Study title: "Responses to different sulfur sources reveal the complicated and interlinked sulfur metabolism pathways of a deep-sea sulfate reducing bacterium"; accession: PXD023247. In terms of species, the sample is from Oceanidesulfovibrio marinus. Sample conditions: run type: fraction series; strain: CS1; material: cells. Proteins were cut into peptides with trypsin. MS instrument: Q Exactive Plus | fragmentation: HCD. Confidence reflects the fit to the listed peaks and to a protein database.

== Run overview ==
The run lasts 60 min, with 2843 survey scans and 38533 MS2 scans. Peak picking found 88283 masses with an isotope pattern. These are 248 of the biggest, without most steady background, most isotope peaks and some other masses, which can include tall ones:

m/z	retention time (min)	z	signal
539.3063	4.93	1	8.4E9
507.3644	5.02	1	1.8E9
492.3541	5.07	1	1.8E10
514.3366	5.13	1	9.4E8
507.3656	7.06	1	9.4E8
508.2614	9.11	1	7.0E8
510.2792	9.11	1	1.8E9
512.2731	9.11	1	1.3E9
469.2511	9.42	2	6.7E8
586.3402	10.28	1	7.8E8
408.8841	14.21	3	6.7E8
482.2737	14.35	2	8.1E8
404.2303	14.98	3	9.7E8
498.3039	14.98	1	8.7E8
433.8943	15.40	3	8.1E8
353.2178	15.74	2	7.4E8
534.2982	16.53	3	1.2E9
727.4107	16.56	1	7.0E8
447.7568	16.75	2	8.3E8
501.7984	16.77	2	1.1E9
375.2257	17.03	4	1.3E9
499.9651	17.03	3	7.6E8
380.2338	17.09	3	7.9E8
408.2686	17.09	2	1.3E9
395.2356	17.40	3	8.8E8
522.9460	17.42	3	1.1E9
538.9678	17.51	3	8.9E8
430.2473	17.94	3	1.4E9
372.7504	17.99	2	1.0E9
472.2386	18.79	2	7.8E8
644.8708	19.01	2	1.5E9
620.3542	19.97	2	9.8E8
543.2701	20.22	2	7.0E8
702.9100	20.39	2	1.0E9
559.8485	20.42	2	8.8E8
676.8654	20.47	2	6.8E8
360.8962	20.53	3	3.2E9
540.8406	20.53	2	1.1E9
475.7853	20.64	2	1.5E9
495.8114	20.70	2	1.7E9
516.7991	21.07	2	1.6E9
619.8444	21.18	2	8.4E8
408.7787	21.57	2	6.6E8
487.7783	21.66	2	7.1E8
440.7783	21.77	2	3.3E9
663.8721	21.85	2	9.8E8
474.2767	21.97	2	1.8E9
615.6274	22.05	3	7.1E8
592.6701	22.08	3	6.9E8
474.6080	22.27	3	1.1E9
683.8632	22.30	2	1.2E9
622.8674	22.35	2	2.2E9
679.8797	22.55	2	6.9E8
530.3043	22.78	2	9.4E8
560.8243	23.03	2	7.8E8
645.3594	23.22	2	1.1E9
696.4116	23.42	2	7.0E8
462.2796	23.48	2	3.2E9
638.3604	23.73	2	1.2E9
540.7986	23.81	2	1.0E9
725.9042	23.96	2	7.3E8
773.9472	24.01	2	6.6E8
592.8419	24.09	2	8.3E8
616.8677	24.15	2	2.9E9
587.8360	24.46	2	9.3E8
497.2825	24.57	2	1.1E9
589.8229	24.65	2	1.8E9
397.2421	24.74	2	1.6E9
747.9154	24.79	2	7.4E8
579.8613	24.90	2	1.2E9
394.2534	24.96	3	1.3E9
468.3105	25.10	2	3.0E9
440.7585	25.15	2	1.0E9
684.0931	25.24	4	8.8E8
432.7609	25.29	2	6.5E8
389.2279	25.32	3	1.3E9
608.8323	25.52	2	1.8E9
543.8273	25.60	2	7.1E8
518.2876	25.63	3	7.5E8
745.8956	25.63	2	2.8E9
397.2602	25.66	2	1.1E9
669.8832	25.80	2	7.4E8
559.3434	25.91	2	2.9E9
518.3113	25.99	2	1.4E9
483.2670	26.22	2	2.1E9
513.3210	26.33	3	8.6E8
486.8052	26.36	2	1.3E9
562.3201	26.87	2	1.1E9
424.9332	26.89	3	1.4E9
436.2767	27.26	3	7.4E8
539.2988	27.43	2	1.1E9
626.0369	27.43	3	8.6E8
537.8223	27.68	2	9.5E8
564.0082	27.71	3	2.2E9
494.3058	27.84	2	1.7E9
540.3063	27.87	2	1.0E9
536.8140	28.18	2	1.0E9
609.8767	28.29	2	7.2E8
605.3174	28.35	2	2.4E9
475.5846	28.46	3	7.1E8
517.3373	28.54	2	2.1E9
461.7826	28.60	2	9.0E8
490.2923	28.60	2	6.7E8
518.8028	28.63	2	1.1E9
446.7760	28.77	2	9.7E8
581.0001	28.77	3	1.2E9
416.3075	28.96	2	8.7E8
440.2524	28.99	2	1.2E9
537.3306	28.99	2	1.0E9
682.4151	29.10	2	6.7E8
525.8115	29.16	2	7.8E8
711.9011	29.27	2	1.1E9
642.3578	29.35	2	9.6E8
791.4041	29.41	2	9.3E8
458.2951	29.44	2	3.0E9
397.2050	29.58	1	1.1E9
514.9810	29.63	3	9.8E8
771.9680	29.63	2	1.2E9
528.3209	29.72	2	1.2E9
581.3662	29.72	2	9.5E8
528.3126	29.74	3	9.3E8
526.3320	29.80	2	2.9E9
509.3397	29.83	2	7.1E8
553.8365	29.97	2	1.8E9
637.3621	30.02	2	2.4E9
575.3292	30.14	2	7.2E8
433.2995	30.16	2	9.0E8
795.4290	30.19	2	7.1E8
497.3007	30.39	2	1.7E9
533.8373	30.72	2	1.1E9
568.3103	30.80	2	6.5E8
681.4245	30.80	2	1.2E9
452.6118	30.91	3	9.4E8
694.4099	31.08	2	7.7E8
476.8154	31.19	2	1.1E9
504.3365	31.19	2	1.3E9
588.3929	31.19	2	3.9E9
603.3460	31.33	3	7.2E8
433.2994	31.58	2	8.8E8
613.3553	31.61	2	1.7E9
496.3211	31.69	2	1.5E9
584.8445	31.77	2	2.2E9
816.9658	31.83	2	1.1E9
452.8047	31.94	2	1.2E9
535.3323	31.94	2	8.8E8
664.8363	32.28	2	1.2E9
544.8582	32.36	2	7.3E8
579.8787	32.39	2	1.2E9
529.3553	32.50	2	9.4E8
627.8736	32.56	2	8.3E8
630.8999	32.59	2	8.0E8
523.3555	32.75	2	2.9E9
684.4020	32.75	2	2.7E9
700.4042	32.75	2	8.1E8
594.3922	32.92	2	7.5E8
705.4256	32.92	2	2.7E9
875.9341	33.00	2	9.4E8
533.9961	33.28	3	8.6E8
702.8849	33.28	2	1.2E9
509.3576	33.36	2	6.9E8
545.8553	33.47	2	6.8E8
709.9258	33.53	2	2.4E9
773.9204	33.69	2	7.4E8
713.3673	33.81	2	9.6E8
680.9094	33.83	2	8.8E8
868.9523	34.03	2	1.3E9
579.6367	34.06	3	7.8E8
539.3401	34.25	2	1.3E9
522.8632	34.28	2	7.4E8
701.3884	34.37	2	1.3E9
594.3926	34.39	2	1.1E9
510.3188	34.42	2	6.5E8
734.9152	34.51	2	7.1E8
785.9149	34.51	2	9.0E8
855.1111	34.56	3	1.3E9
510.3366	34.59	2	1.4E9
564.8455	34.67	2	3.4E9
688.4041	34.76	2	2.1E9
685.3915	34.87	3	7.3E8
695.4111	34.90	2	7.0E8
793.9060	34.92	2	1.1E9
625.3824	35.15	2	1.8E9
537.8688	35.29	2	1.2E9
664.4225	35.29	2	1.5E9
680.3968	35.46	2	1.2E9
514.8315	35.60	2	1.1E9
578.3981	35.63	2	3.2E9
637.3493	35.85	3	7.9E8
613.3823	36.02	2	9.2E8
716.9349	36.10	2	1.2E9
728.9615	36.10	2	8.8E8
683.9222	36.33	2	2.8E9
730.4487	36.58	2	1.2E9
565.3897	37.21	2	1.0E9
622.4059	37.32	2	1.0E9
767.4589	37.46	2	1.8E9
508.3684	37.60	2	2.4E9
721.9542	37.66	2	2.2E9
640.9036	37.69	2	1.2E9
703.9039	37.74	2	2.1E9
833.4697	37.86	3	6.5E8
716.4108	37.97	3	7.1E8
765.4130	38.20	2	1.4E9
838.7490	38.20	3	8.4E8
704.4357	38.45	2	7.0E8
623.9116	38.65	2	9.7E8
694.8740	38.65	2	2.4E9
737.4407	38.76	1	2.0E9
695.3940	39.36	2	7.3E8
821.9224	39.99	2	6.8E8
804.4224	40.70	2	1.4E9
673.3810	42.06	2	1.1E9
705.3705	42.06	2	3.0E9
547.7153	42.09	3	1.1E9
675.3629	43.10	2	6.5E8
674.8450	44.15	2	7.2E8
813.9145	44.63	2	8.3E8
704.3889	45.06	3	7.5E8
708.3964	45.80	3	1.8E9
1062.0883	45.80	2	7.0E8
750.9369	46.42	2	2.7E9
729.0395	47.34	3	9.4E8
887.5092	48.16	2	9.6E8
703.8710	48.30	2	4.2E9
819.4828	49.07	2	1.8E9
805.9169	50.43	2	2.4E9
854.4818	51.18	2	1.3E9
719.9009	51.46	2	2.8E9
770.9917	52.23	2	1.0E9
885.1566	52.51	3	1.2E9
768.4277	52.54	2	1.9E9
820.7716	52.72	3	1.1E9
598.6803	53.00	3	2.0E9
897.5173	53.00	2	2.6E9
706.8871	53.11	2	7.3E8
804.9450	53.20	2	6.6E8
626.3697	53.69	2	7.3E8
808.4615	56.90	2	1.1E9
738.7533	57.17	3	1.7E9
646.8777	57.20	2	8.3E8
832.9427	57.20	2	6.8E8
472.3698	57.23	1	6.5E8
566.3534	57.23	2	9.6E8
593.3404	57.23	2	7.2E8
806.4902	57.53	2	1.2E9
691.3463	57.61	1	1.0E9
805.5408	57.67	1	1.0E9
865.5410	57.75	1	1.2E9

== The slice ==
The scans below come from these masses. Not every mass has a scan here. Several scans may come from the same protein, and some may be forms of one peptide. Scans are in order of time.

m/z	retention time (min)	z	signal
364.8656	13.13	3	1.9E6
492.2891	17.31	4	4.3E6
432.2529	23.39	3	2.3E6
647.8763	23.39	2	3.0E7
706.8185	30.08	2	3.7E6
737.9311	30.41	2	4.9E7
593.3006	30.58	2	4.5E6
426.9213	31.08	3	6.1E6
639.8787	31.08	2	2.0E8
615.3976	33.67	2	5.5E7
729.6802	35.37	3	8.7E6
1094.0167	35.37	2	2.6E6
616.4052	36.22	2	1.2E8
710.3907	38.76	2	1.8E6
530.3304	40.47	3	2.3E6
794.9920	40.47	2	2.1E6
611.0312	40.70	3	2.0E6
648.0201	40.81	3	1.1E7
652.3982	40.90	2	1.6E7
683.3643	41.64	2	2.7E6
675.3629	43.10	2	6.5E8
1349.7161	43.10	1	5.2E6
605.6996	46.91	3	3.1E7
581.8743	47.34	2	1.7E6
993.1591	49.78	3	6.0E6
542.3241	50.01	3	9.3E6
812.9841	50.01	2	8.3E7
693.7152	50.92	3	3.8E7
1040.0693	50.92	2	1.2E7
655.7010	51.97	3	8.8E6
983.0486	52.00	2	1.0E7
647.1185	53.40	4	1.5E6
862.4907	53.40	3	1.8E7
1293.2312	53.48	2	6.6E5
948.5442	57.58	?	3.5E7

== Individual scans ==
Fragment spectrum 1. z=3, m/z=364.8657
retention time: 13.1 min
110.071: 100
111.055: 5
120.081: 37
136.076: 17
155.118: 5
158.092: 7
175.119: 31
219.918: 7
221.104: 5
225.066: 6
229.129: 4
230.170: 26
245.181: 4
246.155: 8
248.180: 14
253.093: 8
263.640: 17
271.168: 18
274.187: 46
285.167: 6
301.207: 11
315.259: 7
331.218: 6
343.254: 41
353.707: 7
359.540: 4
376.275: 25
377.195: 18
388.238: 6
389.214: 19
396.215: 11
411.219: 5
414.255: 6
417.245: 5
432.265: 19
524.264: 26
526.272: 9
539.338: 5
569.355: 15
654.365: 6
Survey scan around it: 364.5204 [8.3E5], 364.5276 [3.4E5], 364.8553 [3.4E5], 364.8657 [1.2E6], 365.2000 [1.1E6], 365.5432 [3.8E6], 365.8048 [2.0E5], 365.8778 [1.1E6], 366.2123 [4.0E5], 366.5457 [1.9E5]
Sequence: (+229.16)-TTHFMAR - 0.99
Marked peaks: 110.071: imm(H); 120.081: imm(F); 158.092: y1-NH3; 175.119: y1; 229.129: y2-NH3; 230.170: tag ion; 246.155: y2; 285.167: b3 2+; 331.218: b1; 377.195: y3; 414.255: b2-H2O; 432.265: b2; 524.264: y4

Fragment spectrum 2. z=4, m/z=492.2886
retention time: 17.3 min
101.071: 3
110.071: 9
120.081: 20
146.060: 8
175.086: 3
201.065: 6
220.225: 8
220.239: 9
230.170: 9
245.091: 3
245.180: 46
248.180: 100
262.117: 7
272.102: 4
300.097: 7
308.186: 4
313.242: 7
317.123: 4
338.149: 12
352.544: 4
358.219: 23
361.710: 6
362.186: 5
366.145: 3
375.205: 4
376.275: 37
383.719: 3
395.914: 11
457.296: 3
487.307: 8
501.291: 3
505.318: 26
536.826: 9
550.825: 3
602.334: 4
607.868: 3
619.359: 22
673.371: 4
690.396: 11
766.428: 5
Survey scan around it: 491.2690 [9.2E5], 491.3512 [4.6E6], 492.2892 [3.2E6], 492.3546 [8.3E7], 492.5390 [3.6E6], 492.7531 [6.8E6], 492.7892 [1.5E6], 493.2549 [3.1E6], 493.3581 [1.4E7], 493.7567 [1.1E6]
Sequence: not identified

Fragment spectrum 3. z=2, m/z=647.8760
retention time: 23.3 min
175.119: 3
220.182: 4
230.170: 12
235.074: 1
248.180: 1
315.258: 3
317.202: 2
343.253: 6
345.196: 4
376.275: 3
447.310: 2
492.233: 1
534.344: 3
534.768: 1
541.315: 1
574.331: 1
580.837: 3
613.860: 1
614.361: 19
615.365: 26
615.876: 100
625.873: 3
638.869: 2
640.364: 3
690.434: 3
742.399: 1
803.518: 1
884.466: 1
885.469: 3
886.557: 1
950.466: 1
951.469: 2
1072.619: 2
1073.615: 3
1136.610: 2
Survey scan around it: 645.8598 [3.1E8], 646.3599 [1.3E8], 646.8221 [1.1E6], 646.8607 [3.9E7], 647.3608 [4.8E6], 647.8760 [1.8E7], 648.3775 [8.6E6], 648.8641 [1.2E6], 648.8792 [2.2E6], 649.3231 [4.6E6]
Sequence: (+229.16)-DM(+15.99)LGVSAK(+229.16) - 0.90
Marked peaks: 230.170: tag ion; 317.202: a1; 345.196: b1; 376.275: y1; 447.310: y2; 492.233: b2; 534.344: y3; 541.315: b3-CH4SO; 615.876: p-CH4SO 2+; 638.869: p-H2O 2+; 690.434: y5; 803.518: y6; 886.557: y7-CH4SO

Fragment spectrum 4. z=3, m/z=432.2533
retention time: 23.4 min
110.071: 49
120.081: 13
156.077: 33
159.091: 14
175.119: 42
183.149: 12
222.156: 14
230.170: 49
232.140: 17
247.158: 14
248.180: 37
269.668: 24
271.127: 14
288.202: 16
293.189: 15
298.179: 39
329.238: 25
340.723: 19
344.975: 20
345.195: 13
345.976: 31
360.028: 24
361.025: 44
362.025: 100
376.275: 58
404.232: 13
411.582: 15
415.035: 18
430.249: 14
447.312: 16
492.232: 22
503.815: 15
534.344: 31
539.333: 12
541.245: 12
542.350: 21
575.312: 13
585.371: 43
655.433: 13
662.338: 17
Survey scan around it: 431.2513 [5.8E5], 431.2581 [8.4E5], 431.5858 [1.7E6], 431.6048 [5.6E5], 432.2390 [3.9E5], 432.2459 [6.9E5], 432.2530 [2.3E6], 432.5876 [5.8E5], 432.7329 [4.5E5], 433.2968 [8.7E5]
The same neutral mass as scan 3, in a different charge state and at about the same time. Recurring here: scan 3's b1, b2, y1, y2 and y3.
Sequence: (+229.16)-DM(+15.99)LGVSAK(+229.16) - 0.99
Marked peaks: 230.170: tag ion; 345.195: b1; 376.275: y1; 447.312: y2; 492.232: b2; 534.344: y3; 662.338: b4

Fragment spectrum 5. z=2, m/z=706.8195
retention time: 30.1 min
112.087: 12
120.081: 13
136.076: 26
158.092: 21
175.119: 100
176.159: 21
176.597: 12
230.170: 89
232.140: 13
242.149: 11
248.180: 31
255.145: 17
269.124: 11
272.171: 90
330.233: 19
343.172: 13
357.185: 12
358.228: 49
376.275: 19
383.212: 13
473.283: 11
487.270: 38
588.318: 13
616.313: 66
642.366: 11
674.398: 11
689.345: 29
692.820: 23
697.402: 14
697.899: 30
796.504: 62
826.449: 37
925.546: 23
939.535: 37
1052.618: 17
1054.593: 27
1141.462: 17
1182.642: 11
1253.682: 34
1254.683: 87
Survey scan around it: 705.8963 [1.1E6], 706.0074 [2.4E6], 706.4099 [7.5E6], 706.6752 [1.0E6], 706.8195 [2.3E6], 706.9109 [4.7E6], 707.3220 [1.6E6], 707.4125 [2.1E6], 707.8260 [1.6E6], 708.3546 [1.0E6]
Sequence: unassigned

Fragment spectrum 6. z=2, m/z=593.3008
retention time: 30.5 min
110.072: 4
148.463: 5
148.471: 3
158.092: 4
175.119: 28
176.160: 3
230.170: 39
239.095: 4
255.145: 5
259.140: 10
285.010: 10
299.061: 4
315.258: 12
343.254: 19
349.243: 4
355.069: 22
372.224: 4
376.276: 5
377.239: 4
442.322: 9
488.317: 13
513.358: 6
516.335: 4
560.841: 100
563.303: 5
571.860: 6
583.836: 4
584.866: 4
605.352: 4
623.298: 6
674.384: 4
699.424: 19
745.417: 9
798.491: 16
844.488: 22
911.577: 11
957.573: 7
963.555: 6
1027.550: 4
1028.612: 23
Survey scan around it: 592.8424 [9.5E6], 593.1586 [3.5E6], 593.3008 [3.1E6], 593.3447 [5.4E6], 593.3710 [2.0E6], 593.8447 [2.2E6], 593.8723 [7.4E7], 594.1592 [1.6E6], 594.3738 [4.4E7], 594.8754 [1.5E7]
Sequence: (+229.16)-AFDGYMPR - 0.90
Marked peaks: 158.092: y1-NH3; 175.119: y1; 230.170: tag ion; 255.145: y2-NH3; 563.303: b3; 623.298: y5
Apparently also in the isolation window: (+229.16)-IVAGEVITR/2 at m/z 593.87, with 442.322: b2; 488.317: y4; 513.358: b3; 674.384: y6; 699.424: b5; 745.417: y7; 798.491: b6; 844.488: y8; 911.577: b7

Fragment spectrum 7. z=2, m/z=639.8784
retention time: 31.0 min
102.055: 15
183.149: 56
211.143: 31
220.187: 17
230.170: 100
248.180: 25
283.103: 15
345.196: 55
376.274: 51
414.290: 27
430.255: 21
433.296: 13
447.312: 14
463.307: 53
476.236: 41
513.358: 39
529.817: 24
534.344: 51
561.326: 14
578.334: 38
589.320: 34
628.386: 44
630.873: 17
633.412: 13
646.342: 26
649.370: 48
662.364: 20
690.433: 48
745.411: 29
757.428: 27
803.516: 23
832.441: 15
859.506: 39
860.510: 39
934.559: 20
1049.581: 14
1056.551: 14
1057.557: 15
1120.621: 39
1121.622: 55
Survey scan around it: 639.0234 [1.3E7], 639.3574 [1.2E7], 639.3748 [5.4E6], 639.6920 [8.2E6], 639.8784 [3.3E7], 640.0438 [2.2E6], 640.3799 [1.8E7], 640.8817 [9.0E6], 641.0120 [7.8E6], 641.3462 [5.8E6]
Relative to scan 3, this peptide measures about 16.00 Da lighter. Recurring here: scan 3's b1, y1, y2, y3, y5 and y6. Shifted by that mass: scan 3's b2 to 476.236.
Sequence: (+229.16)-DMLGVSAK(+229.16) - 0.99
Marked peaks: 230.170: tag ion; 345.196: b1; 376.274: y1; 447.312: y2; 476.236: b2; 534.344: y3; 561.326: a3; 589.320: b3; 630.873: p-H2O 2+; 633.412: y4; 646.342: b4; 690.433: y5; 745.411: b5; 803.516: y6; 832.441: b6; 934.559: y7
Apparently also in the isolation window: (+229.16)-ALVDENGQPLADSK(+229.16)/3 at m/z 639.02, with 414.290: b2; 463.307: y2; 513.358: b3; 578.334: y3; 628.386: b4; 649.370: y4; 757.428: b5; 859.506: y6; 1056.551: b8

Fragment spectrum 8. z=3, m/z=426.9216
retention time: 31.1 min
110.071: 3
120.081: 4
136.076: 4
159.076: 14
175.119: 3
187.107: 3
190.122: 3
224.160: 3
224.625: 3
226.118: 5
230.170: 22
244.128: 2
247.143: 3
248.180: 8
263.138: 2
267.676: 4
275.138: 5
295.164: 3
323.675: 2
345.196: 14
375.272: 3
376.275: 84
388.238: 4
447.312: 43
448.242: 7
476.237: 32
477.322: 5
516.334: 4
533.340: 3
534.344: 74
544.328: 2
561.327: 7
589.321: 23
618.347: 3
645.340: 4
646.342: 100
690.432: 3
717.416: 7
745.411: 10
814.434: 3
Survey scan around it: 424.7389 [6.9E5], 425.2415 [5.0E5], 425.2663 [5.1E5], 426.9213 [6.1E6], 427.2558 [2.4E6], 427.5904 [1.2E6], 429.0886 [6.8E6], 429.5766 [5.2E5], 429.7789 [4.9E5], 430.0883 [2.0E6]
Same neutral mass as scan 7, in a different charge state and at about the same time. The peaks in common include scan 7's b2, b3, b4, b5, y1, y2, y3 and y5.
Sequence: (+229.16)-DMLGVSAK(+229.16) - 0.99
Marked peaks: 159.076: internal-SA; 187.107: internal-VS; 224.160: y2 2+; 226.118: internal-GVS-H2O; 230.170: tag ion; 244.128: internal-GVS; 267.676: y3 2+; 345.196: b1; 376.275: y1; 447.312: y2; 448.242: a2; 476.237: b2; 516.334: y3-H2O; 534.344: y3; 561.327: a3; 589.321: b3; 618.347: a4; 646.342: b4; 690.432: y5; 717.416: a5; 745.411: b5; 814.434: b6-H2O

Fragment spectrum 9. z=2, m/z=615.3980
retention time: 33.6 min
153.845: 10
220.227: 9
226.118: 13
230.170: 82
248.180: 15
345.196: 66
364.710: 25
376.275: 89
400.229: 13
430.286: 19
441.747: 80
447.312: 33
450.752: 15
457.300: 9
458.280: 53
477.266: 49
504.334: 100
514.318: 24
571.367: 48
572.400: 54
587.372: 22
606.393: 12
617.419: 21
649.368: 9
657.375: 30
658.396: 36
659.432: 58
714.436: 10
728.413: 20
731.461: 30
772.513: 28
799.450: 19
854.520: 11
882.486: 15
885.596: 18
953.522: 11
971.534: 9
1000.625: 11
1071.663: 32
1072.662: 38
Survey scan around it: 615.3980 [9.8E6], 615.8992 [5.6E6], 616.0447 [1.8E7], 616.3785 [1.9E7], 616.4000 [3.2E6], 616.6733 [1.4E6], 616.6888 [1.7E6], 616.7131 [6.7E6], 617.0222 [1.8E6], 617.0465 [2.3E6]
Sequence: (+229.16)-DIISPVK(+229.16) - 0.99
Marked peaks: 230.170: tag ion; 345.196: b1; 376.275: y1; 430.286: a2; 458.280: b2; 571.367: b3; 572.400: y3; 606.393: p-H2O 2+; 658.396: b4; 659.432: y4; 772.513: y5; 854.520: b6; 885.596: y6

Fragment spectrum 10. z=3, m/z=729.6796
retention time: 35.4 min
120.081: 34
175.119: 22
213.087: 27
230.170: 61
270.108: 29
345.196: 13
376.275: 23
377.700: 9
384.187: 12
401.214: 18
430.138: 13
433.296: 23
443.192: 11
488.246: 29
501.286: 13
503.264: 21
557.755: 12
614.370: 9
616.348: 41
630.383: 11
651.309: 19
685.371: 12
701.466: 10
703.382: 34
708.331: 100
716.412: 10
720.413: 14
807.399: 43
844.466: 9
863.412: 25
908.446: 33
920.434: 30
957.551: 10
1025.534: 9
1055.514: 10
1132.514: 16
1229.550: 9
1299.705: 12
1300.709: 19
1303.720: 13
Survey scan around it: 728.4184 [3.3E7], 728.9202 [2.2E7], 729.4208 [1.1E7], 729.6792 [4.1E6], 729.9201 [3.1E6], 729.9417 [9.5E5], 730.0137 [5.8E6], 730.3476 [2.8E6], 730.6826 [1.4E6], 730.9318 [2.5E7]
Sequence: (+229.16)-ESGLSC(+57.02)GPDFTVGYSPER - 0.99
Marked peaks: 120.081: imm(F); 175.119: y1; 213.087: internal-PD; 230.170: tag ion; 270.108: internal-GPD; 384.187: y3-NH3; 401.214: y3; 430.138: internal-C(+57.02)GPD; 488.246: y4; 503.264: b3; 616.348: b4; 651.309: y5; 685.371: b5-H2O; 703.382: b5; 708.331: y6; 807.399: y7; 863.412: b6; 908.446: y8; 920.434: b7; 1055.514: y9; 1132.514: b9

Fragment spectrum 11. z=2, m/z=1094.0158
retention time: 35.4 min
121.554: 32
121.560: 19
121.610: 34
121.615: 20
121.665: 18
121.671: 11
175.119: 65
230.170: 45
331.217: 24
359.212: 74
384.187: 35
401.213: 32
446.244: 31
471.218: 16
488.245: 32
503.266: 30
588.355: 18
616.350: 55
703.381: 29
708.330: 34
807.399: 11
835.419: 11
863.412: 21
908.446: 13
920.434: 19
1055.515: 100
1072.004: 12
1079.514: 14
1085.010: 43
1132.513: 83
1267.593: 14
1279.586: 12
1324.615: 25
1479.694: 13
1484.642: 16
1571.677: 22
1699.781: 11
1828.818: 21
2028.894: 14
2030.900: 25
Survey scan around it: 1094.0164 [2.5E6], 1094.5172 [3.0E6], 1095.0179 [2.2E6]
The same neutral mass as scan 10, in a different charge state and at about the same time. Shared peaks include that scan's b9, y1, y3, y4, y6, y7, y8 and y9.
Sequence: (+229.16)-ESGLSC(+57.02)GPDFTVGYSPER - 0.99
Marked peaks: 175.119: y1; 230.170: tag ion; 331.217: a1; 359.212: b1; 384.187: y3-NH3; 401.213: y3; 446.244: b2; 471.218: y4-NH3; 488.245: y4; 503.266: b3; 588.355: a4; 616.350: b4; 703.381: b5; 708.330: y6; 807.399: y7; 835.419: a6; 863.412: b6; 908.446: y8; 920.434: b7; 1055.515: y9; 1085.010: p-H2O 2+; 1132.513: b9; 1267.593: y11; 1279.586: b10; 1324.615: y12; 1479.694: b12; 1484.642: y13; 1571.677: y14; 1699.781: b14; 1828.818: y17

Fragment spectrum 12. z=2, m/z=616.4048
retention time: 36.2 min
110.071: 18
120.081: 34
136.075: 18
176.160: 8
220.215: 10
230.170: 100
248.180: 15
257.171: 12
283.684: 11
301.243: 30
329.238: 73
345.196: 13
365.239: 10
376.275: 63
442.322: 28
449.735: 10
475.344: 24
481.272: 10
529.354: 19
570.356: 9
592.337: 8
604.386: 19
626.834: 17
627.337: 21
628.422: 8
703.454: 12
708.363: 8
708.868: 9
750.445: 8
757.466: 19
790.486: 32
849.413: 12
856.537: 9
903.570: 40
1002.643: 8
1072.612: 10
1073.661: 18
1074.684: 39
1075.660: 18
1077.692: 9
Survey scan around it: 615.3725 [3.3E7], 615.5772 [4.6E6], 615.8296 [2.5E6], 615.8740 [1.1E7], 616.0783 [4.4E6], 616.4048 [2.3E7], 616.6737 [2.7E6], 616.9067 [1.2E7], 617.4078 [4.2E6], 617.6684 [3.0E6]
Sequence: (+229.16)-VISVEVK(+229.16) - 0.99
Marked peaks: 230.170: tag ion; 301.243: a1; 329.238: b1; 376.275: y1; 442.322: b2; 475.344: y2; 529.354: b3; 604.386: y3; 628.422: b4; 703.454: y4; 757.466: b5; 790.486: y5; 856.537: b6; 903.570: y6

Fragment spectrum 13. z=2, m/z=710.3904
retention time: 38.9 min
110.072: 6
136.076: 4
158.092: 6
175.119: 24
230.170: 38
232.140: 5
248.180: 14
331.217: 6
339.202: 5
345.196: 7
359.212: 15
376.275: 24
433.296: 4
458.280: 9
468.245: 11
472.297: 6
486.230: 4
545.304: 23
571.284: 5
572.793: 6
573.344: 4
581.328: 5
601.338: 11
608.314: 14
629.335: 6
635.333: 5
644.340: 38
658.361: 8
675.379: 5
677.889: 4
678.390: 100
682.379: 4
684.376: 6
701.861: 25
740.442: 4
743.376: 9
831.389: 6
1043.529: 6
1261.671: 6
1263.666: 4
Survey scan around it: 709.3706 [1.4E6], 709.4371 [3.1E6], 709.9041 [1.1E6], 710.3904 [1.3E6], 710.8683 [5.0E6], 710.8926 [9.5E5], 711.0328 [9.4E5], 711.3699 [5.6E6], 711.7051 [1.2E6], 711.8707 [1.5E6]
Sequence: (+229.16)-DLIGVEELM(+15.99)R - 0.30; else (+229.16)-ELGADM(+15.99)ARRR - 0.10; else something unlisted - 0.60
Marked peaks (top candidate): 158.092: y1-NH3; 175.119: y1; 230.170: tag ion; 345.196: b1; 458.280: b2; 678.390: p-CH4SO 2+; 831.389: y7-H2O

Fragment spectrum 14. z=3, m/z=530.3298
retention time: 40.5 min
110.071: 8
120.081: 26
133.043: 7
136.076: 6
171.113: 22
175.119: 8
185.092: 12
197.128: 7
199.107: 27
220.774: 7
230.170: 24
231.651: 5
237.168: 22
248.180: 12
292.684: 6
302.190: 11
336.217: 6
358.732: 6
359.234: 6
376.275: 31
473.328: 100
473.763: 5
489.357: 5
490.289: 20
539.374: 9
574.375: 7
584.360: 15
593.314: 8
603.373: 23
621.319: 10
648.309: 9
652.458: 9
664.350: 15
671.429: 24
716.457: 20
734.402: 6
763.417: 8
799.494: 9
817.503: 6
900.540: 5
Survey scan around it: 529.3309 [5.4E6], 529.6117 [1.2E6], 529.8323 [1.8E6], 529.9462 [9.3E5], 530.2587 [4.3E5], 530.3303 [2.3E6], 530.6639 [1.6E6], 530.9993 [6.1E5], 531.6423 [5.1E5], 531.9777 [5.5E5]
Sequence: (+229.16)-M(+15.99)ILLTTPTPK(+229.16) - 0.99
Marked peaks: 171.113: internal-TP-CO; 199.107: internal-TP; 230.170: tag ion; 237.168: y2 2+; 336.217: y4 2+; 376.275: y1; 473.328: y2; 490.289: b2; 539.374: b3-CH4SO; 574.375: y3; 603.373: b3; 652.458: b4-CH4SO; 671.429: y4; 716.457: b4; 799.494: b5-H2O; 817.503: b5; 900.540: b6-H2O

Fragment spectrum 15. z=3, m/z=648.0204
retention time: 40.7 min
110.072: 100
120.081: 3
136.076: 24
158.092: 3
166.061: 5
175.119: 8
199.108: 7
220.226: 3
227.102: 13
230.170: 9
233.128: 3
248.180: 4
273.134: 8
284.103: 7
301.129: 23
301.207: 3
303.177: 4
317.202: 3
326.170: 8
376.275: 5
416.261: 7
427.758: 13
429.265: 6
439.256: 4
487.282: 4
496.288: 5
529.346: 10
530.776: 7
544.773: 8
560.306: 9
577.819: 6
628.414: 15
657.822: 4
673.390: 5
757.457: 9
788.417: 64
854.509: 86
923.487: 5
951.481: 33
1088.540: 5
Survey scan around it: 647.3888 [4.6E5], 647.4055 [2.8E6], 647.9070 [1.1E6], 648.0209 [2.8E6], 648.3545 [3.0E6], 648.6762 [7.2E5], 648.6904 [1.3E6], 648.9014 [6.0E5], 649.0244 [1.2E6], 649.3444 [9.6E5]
Sequence: (+229.16)-AQMLDYHPEVILAGR - 0.99
Marked peaks: 110.072: imm(H); 136.076: imm(Y); 158.092: y1-NH3; 175.119: y1; 199.108: internal-PE-CO; 227.102: internal-PE; 230.170: tag ion; 273.134: internal-YH-CO; 301.129: internal-YH; 301.207: b1; 303.177: y3; 326.170: internal-PEV; 416.261: y4; 427.758: y8 2+; 429.265: b2; 439.256: internal-PEVI; 487.282: y9-H2O 2+; 496.288: y9 2+; 529.346: y5; 544.773: b7 2+; 560.306: b3; 577.819: y10 2+; 628.414: y6; 657.822: b9 2+; 673.390: b4; 757.457: y7; 788.417: b5; 854.509: y8; 923.487: a6; 951.481: b6; 1088.540: b7

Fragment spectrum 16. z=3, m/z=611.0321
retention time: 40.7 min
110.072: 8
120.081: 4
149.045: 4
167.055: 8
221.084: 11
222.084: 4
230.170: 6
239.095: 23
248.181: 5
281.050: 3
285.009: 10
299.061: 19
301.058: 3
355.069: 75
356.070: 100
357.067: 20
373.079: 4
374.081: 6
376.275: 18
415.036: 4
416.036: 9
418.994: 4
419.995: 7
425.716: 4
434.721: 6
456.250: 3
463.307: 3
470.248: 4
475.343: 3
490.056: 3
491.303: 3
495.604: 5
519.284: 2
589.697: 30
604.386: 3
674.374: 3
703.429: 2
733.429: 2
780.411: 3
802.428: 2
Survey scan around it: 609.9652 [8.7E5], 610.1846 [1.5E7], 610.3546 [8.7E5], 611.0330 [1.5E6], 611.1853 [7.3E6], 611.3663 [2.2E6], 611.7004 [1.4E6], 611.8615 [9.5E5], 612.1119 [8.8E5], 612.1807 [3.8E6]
Sequence: (+229.16)-LRPM(+15.99)ELIELDK(+229.16) - 0.90
Marked peaks: 230.170: tag ion; 376.275: y1; 491.303: y2; 589.697: p-CH4SO 3+; 604.386: y3; 733.429: y4

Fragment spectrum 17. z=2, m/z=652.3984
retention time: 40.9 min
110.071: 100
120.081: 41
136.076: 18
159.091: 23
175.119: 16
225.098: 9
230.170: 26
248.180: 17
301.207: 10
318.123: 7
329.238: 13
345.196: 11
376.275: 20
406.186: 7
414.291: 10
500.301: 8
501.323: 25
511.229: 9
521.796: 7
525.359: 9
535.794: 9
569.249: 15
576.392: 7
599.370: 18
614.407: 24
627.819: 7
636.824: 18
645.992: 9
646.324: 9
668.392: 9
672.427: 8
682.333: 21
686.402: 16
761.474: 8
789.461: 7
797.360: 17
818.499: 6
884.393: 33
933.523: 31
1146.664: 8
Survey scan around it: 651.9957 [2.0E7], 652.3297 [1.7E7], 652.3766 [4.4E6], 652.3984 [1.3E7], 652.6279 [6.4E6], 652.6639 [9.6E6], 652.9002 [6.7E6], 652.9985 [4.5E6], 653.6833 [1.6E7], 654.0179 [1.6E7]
Sequence: (+229.16)-DVEELLK(+229.16) - 0.50; else (+229.16)-ANALSLEK(+229.16) - 0.20; else something unlisted - 0.30
Marked peaks (top candidate): 230.170: tag ion; 345.196: b1; 376.275: y1

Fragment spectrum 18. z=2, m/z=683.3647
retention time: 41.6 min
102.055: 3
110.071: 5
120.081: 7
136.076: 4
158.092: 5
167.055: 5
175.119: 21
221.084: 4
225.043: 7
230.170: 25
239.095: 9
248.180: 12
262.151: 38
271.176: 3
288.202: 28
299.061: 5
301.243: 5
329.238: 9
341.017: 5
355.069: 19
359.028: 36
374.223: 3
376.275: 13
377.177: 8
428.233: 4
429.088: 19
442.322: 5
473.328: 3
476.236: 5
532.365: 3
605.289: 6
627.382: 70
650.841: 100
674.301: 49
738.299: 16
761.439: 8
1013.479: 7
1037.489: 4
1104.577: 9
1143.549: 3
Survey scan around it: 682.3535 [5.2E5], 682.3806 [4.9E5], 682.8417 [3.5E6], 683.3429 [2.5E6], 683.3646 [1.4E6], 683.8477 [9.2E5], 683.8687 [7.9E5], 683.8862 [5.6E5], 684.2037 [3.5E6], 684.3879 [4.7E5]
Sequence: (+229.16)-VIGFDIN(+0.98)DSR - 0.95
Marked peaks: 120.081: imm(F); 158.092: y1-NH3; 175.119: y1; 230.170: tag ion; 262.151: y2; 301.243: a1; 329.238: b1; 377.177: y3; 442.322: b2; 605.289: y5; 761.439: b5; 1037.489: y9; 1104.577: b8

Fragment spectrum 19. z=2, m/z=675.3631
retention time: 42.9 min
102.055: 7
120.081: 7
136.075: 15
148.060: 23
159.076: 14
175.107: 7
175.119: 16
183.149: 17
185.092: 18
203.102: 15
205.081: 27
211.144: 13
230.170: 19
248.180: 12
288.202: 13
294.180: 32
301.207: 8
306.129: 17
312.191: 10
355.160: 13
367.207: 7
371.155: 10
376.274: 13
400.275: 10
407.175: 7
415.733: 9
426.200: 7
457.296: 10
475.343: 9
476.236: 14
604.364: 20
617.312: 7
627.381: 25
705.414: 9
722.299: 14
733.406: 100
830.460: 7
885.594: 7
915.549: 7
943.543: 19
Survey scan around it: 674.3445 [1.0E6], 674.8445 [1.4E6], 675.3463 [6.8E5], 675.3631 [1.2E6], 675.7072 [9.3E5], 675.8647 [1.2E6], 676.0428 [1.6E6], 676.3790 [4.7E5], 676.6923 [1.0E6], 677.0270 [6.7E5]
Sequence: (+229.16)-AVGFEPLTTGE - 0.99
Marked peaks: 102.055: imm(E); 120.081: imm(F); 148.060: y1; 159.076: internal-TG; 175.107: internal-TT-CO; 183.149: internal-PL-CO; 185.092: internal-TT-H2O; 203.102: internal-TT; 205.081: y2; 211.144: internal-PL; 230.170: tag ion; 294.180: internal-PLT-H2O; 301.207: b1; 306.129: y3; 312.191: internal-PLT; 400.275: b2; 407.175: y4; 457.296: b3; 604.364: b4; 617.312: y6; 705.414: a5; 733.406: b5; 830.460: b6; 915.549: a7; 943.543: b7

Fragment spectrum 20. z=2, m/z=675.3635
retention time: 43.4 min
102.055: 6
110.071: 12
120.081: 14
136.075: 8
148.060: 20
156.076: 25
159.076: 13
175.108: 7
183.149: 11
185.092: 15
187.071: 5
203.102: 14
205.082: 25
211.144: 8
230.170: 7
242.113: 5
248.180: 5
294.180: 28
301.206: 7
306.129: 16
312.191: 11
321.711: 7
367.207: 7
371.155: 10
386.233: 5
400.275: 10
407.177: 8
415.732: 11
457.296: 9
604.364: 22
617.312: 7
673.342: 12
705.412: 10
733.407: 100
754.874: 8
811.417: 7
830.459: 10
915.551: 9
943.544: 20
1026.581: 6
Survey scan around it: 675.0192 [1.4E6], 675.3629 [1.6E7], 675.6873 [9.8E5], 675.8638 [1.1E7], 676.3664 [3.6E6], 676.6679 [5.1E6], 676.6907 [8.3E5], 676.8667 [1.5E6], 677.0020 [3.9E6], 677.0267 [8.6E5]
The same precursor as scan 19. The peaks in common include that scan's b5, b6, b7, y1, y2, y3, y4 and y6.
Sequence: (+229.16)-AVGFEPLTTGE - 0.99
Marked peaks: 102.055: imm(E); 120.081: imm(F); 148.060: y1; 159.076: internal-TG; 175.108: internal-TT-CO; 183.149: internal-PL-CO; 185.092: internal-TT-H2O; 187.071: y2-H2O; 203.102: internal-TT; 205.082: y2; 211.144: internal-PL; 230.170: tag ion; 294.180: internal-PLT-H2O; 301.206: b1; 306.129: y3; 312.191: internal-PLT; 400.275: b2; 407.177: y4; 457.296: b3; 604.364: b4; 617.312: y6; 705.412: a5; 733.407: b5; 830.459: b6; 915.551: a7; 943.544: b7; 1026.581: b8-H2O

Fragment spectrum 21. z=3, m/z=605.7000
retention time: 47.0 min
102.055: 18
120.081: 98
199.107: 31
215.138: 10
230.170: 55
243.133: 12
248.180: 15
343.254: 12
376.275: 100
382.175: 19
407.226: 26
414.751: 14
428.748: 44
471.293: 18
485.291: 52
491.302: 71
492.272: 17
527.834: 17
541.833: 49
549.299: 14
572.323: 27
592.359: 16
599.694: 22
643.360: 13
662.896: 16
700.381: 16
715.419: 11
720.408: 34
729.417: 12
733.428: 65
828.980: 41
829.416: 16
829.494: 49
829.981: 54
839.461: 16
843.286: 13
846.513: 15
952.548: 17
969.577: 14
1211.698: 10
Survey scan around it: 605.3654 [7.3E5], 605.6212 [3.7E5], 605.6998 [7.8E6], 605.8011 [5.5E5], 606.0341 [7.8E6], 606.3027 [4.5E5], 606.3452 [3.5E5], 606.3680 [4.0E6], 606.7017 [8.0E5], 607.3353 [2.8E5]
Compared with scan 16, the neutral mass is about 16.00 Da lighter. Shared peaks include that scan's y1, y2 and y4.
Sequence: (+229.16)-LRPMELIELDK(+229.16) - 0.99
Marked peaks: 102.055: imm(E); 215.138: internal-EL-CO; 230.170: tag ion; 243.133: internal-EL; 343.254: b1; 376.275: y1; 414.751: y5-H2O 2+; 428.748: b5 2+; 471.293: y6-H2O 2+; 485.291: b6 2+; 491.302: y2; 541.833: b7 2+; 599.694: p-H2O 3+; 662.896: b9 2+; 715.419: y4-H2O; 720.408: b10 2+; 733.428: y4; 839.461: b5-NH3; 846.513: y5; 952.548: b6-NH3; 969.577: b6; 1211.698: b8

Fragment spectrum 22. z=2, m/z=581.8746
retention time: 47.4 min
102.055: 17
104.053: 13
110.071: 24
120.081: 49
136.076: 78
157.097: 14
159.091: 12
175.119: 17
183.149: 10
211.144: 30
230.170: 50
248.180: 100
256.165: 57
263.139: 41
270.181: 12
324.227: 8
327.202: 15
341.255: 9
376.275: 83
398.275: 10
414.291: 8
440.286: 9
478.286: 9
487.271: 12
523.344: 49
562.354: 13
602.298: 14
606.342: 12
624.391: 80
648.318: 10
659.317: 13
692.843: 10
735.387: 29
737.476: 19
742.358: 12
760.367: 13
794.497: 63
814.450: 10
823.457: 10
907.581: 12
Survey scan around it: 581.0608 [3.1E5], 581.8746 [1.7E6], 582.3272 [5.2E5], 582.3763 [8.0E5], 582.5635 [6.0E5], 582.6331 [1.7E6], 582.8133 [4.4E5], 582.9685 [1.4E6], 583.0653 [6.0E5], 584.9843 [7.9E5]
Sequence: VGVLGLTFK(+229.16) - 0.99
Marked peaks: 120.081: imm(F); 157.097: b2; 230.170: tag ion; 256.165: b3; 270.181: internal-GVL; 327.202: internal-GVLG; 376.275: y1; 523.344: y2; 624.391: y3; 737.476: y4; 794.497: y5; 907.581: y6

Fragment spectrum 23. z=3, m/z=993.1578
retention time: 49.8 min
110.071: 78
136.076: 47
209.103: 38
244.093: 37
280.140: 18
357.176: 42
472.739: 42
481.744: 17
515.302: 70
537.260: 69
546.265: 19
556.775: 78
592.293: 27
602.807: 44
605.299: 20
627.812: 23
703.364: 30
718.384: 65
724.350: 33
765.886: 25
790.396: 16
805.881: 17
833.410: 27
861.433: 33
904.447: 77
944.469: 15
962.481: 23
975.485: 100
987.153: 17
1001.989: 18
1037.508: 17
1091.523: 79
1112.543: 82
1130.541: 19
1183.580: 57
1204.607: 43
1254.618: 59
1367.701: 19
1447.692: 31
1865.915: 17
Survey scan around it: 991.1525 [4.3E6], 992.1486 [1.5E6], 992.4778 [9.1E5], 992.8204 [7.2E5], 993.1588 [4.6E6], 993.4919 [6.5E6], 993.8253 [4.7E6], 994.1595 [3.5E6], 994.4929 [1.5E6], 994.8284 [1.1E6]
Sequence: (+229.16)-GIDGMSATEIQDYLAAHAADLNTSAGR - 0.99
Marked peaks: 110.071: imm(H); 136.076: imm(Y); 209.103: internal-AH; 244.093: internal-QD; 280.140: internal-AAH; 357.176: internal-IQD; 515.302: b3; 556.775: y11 2+; 592.293: y12 2+; 605.299: y6; 627.812: y13 2+; 703.364: b5; 718.384: y7; 765.886: y15 2+; 790.396: b6; 833.410: y8; 861.433: b7; 904.447: y9; 944.469: b8-H2O; 962.481: b8; 975.485: y10; 987.153: p-H2O 3+; 1001.989: b17 2+; 1037.508: b18 2+; 1091.523: b9; 1112.543: y11; 1130.541: b20 2+; 1183.580: y12; 1204.607: b10; 1254.618: y13; 1367.701: y14; 1447.692: b12; 1865.915: b16

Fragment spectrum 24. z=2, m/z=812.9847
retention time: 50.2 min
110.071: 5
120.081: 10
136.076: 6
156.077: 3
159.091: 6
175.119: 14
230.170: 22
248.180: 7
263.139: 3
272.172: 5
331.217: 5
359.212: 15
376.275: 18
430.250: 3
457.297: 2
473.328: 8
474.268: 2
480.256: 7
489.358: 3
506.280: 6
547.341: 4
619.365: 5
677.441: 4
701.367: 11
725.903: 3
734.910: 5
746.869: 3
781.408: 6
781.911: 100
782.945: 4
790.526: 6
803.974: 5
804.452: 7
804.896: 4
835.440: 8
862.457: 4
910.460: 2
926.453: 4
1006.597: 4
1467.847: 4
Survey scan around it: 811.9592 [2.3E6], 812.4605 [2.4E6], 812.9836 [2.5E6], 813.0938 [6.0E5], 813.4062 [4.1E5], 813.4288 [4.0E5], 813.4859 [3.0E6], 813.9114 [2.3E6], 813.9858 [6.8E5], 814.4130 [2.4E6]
Sequence: (+229.16)-EFITDLSTLK(+229.16) - 0.99
Marked peaks: 120.081: imm(F); 230.170: tag ion; 331.217: a1; 359.212: b1; 376.275: y1; 489.358: y2; 506.280: b2; 619.365: b3; 677.441: y4; 790.526: y5; 803.974: p-H2O 2+; 835.440: b5; 1006.597: y7

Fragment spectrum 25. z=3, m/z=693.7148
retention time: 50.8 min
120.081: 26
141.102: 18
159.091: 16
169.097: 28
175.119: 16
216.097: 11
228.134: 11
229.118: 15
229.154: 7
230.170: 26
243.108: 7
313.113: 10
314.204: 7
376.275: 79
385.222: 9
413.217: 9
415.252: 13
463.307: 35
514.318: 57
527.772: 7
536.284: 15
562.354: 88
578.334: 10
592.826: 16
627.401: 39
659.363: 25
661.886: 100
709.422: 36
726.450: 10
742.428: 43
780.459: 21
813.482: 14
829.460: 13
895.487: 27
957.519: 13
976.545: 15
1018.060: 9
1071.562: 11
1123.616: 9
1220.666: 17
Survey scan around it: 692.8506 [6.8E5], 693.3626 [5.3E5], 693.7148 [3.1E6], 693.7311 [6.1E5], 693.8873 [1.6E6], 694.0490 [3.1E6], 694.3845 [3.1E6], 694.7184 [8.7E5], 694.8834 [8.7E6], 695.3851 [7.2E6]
Sequence: (+229.16)-NAVLDSQNLDAFWK(+229.16) - 0.99
Marked peaks: 120.081: imm(F); 159.091: imm(W); 216.097: internal-SQ; 228.134: internal-NL; 229.118: internal-LD; 230.170: tag ion; 243.108: internal-QN; 376.275: y1; 415.252: b2; 514.318: b3; 562.354: y2; 627.401: b4; 709.422: y3; 742.428: b5; 780.459: y4; 829.460: b6; 895.487: y5; 957.519: b7; 1071.562: b8

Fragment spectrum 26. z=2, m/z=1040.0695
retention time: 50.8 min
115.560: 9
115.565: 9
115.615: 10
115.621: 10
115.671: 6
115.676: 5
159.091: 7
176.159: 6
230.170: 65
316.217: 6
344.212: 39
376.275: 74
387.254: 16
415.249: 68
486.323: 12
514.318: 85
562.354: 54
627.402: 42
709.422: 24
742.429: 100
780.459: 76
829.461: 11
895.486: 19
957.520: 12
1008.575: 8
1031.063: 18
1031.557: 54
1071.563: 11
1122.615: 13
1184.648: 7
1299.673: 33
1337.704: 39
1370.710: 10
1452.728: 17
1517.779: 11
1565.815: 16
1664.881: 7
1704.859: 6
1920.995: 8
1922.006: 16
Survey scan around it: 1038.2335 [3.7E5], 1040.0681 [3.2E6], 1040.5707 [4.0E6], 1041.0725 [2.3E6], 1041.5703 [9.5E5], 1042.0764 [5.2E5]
The same neutral mass as scan 25, at another charge and at about the same time. Recurring here: scan 25's b6, b7, b8, y1, y2, y3, y4 and y5.
Sequence: (+229.16)-NAVLDSQNLDAFWK(+229.16) - 0.99
Marked peaks: 159.091: imm(W); 230.170: tag ion; 316.217: a1; 344.212: b1; 376.275: y1; 387.254: a2; 415.249: b2; 486.323: a3; 514.318: b3; 562.354: y2; 627.402: b4; 709.422: y3; 742.429: b5; 780.459: y4; 829.461: b6; 895.486: y5; 957.520: b7; 1008.575: y6; 1031.063: p-H2O 2+; 1031.557: p-NH3 2+; 1071.563: b8; 1122.615: y7; 1184.648: b9; 1299.673: b10; 1337.704: y9; 1370.710: b11; 1452.728: y10; 1517.779: b12; 1565.815: y11; 1664.881: y12

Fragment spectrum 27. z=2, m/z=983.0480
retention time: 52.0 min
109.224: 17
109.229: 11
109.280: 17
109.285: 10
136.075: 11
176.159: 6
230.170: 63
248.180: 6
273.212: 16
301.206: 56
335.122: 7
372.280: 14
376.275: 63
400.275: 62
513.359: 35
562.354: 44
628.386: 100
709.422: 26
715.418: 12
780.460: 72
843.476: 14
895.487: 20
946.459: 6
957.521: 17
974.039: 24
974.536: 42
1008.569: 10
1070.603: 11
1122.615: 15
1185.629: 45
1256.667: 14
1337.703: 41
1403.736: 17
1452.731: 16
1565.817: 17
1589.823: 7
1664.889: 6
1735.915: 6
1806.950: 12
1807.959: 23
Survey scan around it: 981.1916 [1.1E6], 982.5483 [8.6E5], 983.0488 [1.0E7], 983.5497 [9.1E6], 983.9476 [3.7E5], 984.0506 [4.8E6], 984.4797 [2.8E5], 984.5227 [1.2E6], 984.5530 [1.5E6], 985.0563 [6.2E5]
Compared with scan 25, the neutral mass is about 114.04 Da lighter. Recurring here: that scan's y1, y2, y3, y4 and y5. Shifted by that mass: that scan's b2 to 301.206 (b1 here), b3 to 400.275 (b2 here), b4 to 513.359 (b3 here), b5 to 628.386 (b4 here), b6 to 715.418 (b5 here).
Sequence: (+229.16)-AVLDSQNLDAFWK(+229.16) - 0.99
Marked peaks: 230.170: tag ion; 273.212: a1; 301.206: b1; 372.280: a2; 376.275: y1; 400.275: b2; 513.359: b3; 562.354: y2; 628.386: b4; 709.422: y3; 715.418: b5; 780.460: y4; 843.476: b6; 895.487: y5; 957.521: b7; 974.039: p-H2O 2+; 974.536: p-NH3 2+; 1008.569: y6; 1070.603: b8; 1122.615: y7; 1185.629: b9; 1256.667: b10; 1337.703: y9; 1403.736: b11; 1452.731: y10; 1565.817: y11; 1589.823: b12; 1664.889: y12

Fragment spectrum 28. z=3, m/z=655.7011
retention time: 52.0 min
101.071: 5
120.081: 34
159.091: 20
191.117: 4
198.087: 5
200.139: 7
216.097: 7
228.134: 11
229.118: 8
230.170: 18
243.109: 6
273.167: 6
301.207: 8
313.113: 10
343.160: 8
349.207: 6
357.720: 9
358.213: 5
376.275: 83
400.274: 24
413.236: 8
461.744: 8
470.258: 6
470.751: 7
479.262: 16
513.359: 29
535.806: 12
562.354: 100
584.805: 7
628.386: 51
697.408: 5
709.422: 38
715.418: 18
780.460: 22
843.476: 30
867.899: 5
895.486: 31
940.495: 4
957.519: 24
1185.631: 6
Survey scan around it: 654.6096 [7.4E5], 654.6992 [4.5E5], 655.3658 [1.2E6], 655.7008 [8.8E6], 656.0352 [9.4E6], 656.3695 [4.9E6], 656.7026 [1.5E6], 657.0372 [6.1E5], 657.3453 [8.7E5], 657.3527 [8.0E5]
The same neutral mass as scan 27, in a different charge state and at about the same time. Shared peaks include that scan's b6, b7, b9, y1, y2, y3, y4 and y5.
Sequence: (+229.16)-AVLDSQNLDAFWK(+229.16) - 0.99
Marked peaks: 101.071: imm(Q); 120.081: imm(F); 159.091: imm(W); 198.087: internal-SQ-H2O; 200.139: internal-NL-CO; 216.097: internal-SQ; 228.134: internal-NL; 229.118: internal-LD; 230.170: tag ion; 243.109: internal-QN; 273.167: y2-NH3 2+; 301.207: b1; 343.160: internal-NLD; 376.275: y1; 400.274: b2; 513.359: b3; 562.354: y2; 628.386: b4; 697.408: b5-H2O; 709.422: y3; 715.418: b5; 780.460: y4; 843.476: b6; 895.486: y5; 940.495: b7-NH3; 957.519: b7; 1185.631: b9

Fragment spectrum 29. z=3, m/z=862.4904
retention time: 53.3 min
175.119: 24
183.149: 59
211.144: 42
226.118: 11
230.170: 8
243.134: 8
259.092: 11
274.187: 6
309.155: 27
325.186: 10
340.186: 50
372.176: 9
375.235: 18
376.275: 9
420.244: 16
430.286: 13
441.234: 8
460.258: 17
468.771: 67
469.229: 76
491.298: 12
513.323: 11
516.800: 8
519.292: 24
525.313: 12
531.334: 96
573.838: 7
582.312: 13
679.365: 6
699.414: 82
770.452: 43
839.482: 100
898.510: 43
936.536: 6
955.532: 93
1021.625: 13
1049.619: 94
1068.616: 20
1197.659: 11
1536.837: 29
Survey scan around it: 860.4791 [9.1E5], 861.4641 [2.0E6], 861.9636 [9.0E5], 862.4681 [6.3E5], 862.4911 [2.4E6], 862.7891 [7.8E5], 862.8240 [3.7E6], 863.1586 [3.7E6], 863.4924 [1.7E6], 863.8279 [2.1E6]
Sequence: (+229.16)-SLTPPNPLPLEELGGAAPQVTVR - 0.99
Marked peaks: 175.119: y1; 183.149: internal-PL-CO; 211.144: internal-PL; 226.118: internal-PQ; 230.170: tag ion; 243.134: internal-LE; 259.092: internal-EE; 274.187: y2; 309.155: internal-PPN; 325.186: internal-NPL; 340.186: internal-PLE; 372.176: internal-LEE; 375.235: y3; 430.286: b2; 469.229: internal-PLEE; 513.323: b3-H2O; 519.292: internal-PPNPL; 531.334: b3; 582.312: internal-PLEEL; 679.365: internal-PLPLEE; 699.414: y6; 770.452: y7; 839.482: b6; 898.510: y9; 936.536: b7; 955.532: y10; 1021.625: a8; 1049.619: b8; 1068.616: y11; 1197.659: y12; 1536.837: y15

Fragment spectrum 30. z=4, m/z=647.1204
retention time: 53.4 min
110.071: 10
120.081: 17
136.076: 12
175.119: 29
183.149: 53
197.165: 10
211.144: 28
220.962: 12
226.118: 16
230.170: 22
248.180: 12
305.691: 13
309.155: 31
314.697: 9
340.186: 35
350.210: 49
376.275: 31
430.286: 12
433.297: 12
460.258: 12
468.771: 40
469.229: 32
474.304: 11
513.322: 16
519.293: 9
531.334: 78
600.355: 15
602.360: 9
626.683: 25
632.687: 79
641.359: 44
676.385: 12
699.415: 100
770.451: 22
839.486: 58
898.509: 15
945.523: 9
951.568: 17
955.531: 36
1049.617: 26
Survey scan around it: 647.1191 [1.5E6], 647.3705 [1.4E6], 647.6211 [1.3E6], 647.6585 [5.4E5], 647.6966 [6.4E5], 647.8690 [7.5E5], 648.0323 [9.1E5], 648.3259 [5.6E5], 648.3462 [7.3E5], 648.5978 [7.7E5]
The same neutral mass as scan 29, in a different charge state and at about the same time. Shared peaks include that scan's b3, b6, b8, y1, y6, y7, y9 and y10.
Sequence: (+229.16)-SLTPPNPLPLEELGGAAPQVTVR - 0.99
Marked peaks: 175.119: y1; 183.149: internal-PL-CO; 211.144: internal-PL; 226.118: internal-PQ; 230.170: tag ion; 309.155: internal-PPN; 340.186: internal-PLE; 350.210: y6 2+; 430.286: b2; 469.229: internal-PLEE; 474.304: y4; 513.322: b3-H2O; 519.293: internal-PPNPL; 531.334: b3; 602.360: y5; 699.415: y6; 770.451: y7; 839.486: b6; 898.509: y9; 955.531: y10; 1049.617: b8

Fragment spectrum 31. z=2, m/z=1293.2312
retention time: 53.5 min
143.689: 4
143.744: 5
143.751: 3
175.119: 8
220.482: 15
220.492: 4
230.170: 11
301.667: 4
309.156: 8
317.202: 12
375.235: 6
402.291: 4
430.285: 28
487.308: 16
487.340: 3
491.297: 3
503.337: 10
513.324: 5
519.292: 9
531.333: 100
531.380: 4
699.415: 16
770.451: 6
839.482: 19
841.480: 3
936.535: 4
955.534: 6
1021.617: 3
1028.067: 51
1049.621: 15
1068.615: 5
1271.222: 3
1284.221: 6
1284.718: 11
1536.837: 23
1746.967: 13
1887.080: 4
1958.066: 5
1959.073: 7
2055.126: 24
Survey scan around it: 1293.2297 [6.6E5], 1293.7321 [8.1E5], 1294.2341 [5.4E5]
The same neutral mass as scan 29, at another charge and at about the same time. The peaks in common include that scan's b8, y1, y3, y6, y7, y10, y11 and y15.
Sequence: (+229.16)-SLTPPNPLPLEELGGAAPQVTVR - 0.99
Marked peaks: 175.119: y1; 230.170: tag ion; 309.156: internal-PPN; 317.202: b1; 375.235: y3; 402.291: a2; 430.285: b2; 503.337: a3; 513.324: b3-H2O; 519.292: internal-PPNPL; 531.333: b3; 699.415: y6; 770.451: y7; 839.482: b6; 841.480: y8; 936.535: b7; 955.534: y10; 1021.617: a8; 1028.067: y20 2+; 1049.621: b8; 1068.615: y11; 1284.221: p-H2O 2+; 1284.718: p-NH3 2+; 1536.837: y15; 1746.967: y17; 1958.066: y19; 1959.073: y19 iso1; 2055.126: y20

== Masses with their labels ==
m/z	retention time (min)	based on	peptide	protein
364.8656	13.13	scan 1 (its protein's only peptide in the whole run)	(+229.16)-TTHFMAR	DNA-binding protein (A0A6P1ZNZ9) (rests on one peptide)
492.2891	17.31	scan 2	not assigned	-
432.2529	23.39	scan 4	(+229.16)-DM(+15.99)LGVSAK(+229.16)	Insulinase family protein (A0ABX6NDZ7)
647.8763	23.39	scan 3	(+229.16)-DM(+15.99)LGVSAK(+229.16)	Insulinase family protein (A0ABX6NDZ7)
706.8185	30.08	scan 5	not assigned	-
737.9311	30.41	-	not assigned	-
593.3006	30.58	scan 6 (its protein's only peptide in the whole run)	(+229.16)-AFDGYMPR	Uncharacterized protein (A0A6P1ZLH9) (rests on one peptide)
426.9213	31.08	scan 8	(+229.16)-DMLGVSAK(+229.16)	Insulinase family protein (A0ABX6NDZ7)
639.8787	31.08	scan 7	(+229.16)-DMLGVSAK(+229.16)	Insulinase family protein (A0ABX6NDZ7)
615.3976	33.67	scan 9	(+229.16)-DIISPVK(+229.16)	HD domain-containing protein (A0A6P1ZL83)
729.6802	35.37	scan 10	(+229.16)-ESGLSC(+57.02)GPDFTVGYSPER	Nucleotide sugar dehydrogenase (A0A6P1ZHS2)
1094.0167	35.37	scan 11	(+229.16)-ESGLSC(+57.02)GPDFTVGYSPER	Nucleotide sugar dehydrogenase (A0A6P1ZHS2)
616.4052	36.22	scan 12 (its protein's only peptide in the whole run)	(+229.16)-VISVEVK(+229.16)	Slipin family protein (A0A6P1ZNI5) (rests on one peptide)
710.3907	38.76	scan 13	(+229.16)-DLIGVEELM(+15.99)R (only a guess)	HD domain-containing protein (A0A6P1ZL83), if the peptide is right
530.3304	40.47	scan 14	(+229.16)-M(+15.99)ILLTTPTPK(+229.16)	Insulinase family protein (A0ABX6NDZ7)
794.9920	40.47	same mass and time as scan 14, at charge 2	(+229.16)-M(+15.99)ILLTTPTPK(+229.16)	Insulinase family protein (A0ABX6NDZ7)
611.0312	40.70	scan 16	(+229.16)-LRPM(+15.99)ELIELDK(+229.16)	HD domain-containing protein (A0A6P1ZL83)
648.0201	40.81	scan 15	(+229.16)-AQMLDYHPEVILAGR	Nucleotide sugar dehydrogenase (A0A6P1ZHS2)
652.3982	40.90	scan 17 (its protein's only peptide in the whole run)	(+229.16)-DVEELLK(+229.16) (only a guess)	DUF4445 domain-containing protein (A0ABX6NJQ4), if the peptide is right (rests on one peptide)
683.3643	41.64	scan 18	(+229.16)-VIGFDIN(+0.98)DSR	Nucleotide sugar dehydrogenase (A0A6P1ZHS2)
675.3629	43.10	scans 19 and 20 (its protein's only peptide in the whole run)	(+229.16)-AVGFEPLTTGE	Carboxypeptidase regulatory-like domain-containing protein (A0ABX6NEH2) (rests on one peptide)
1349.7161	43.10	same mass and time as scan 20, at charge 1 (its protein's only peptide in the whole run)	(+229.16)-AVGFEPLTTGE	Carboxypeptidase regulatory-like domain-containing protein (A0ABX6NEH2) (rests on one peptide)
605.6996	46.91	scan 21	(+229.16)-LRPMELIELDK(+229.16)	HD domain-containing protein (A0A6P1ZL83)
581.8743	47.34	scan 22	VGVLGLTFK(+229.16)	Nucleotide sugar dehydrogenase (A0A6P1ZHS2)
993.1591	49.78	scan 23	(+229.16)-GIDGMSATEIQDYLAAHAADLNTSAGR	Insulinase family protein (A0ABX6NDZ7)
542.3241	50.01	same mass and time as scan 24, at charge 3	(+229.16)-EFITDLSTLK(+229.16)	Insulinase family protein (A0ABX6NDZ7)
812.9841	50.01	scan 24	(+229.16)-EFITDLSTLK(+229.16)	Insulinase family protein (A0ABX6NDZ7)
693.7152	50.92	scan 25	(+229.16)-NAVLDSQNLDAFWK(+229.16)	Insulinase family protein (A0ABX6NDZ7)
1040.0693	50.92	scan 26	(+229.16)-NAVLDSQNLDAFWK(+229.16)	Insulinase family protein (A0ABX6NDZ7)
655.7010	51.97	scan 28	(+229.16)-AVLDSQNLDAFWK(+229.16)	Insulinase family protein (A0ABX6NDZ7)
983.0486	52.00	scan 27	(+229.16)-AVLDSQNLDAFWK(+229.16)	Insulinase family protein (A0ABX6NDZ7)
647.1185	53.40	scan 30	(+229.16)-SLTPPNPLPLEELGGAAPQVTVR	Insulinase family protein (A0ABX6NDZ7)
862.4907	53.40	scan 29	(+229.16)-SLTPPNPLPLEELGGAAPQVTVR	Insulinase family protein (A0ABX6NDZ7)
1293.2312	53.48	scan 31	(+229.16)-SLTPPNPLPLEELGGAAPQVTVR	Insulinase family protein (A0ABX6NDZ7)
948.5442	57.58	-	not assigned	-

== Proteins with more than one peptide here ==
- Scans 3, 4, 7, 8, 14, 23, 24, 25, 26, 27, 28, 29, 30 and 31: 7 peptides of Insulinase family protein (E8L03_07705, A0ABX6NDZ7). These scans cover residues 15-24, 246-268, 339-362 and 551-585 of its 901 residues.
- Scans 9, 16 and 21: 2 peptides of HD domain-containing protein (DQK91_01920, A0A6P1ZL83). These scans cover residues 25-35 and 271-277 of its 418 residues. Scan 13 may belong here too.
- Scans 10, 11, 15, 18 and 22: 4 peptides of Nucleotide sugar dehydrogenase (DQK91_13895, A0A6P1ZHS2). These scans cover residues 37-46, 143-160, 278-292 and 322-330 of its 438 residues.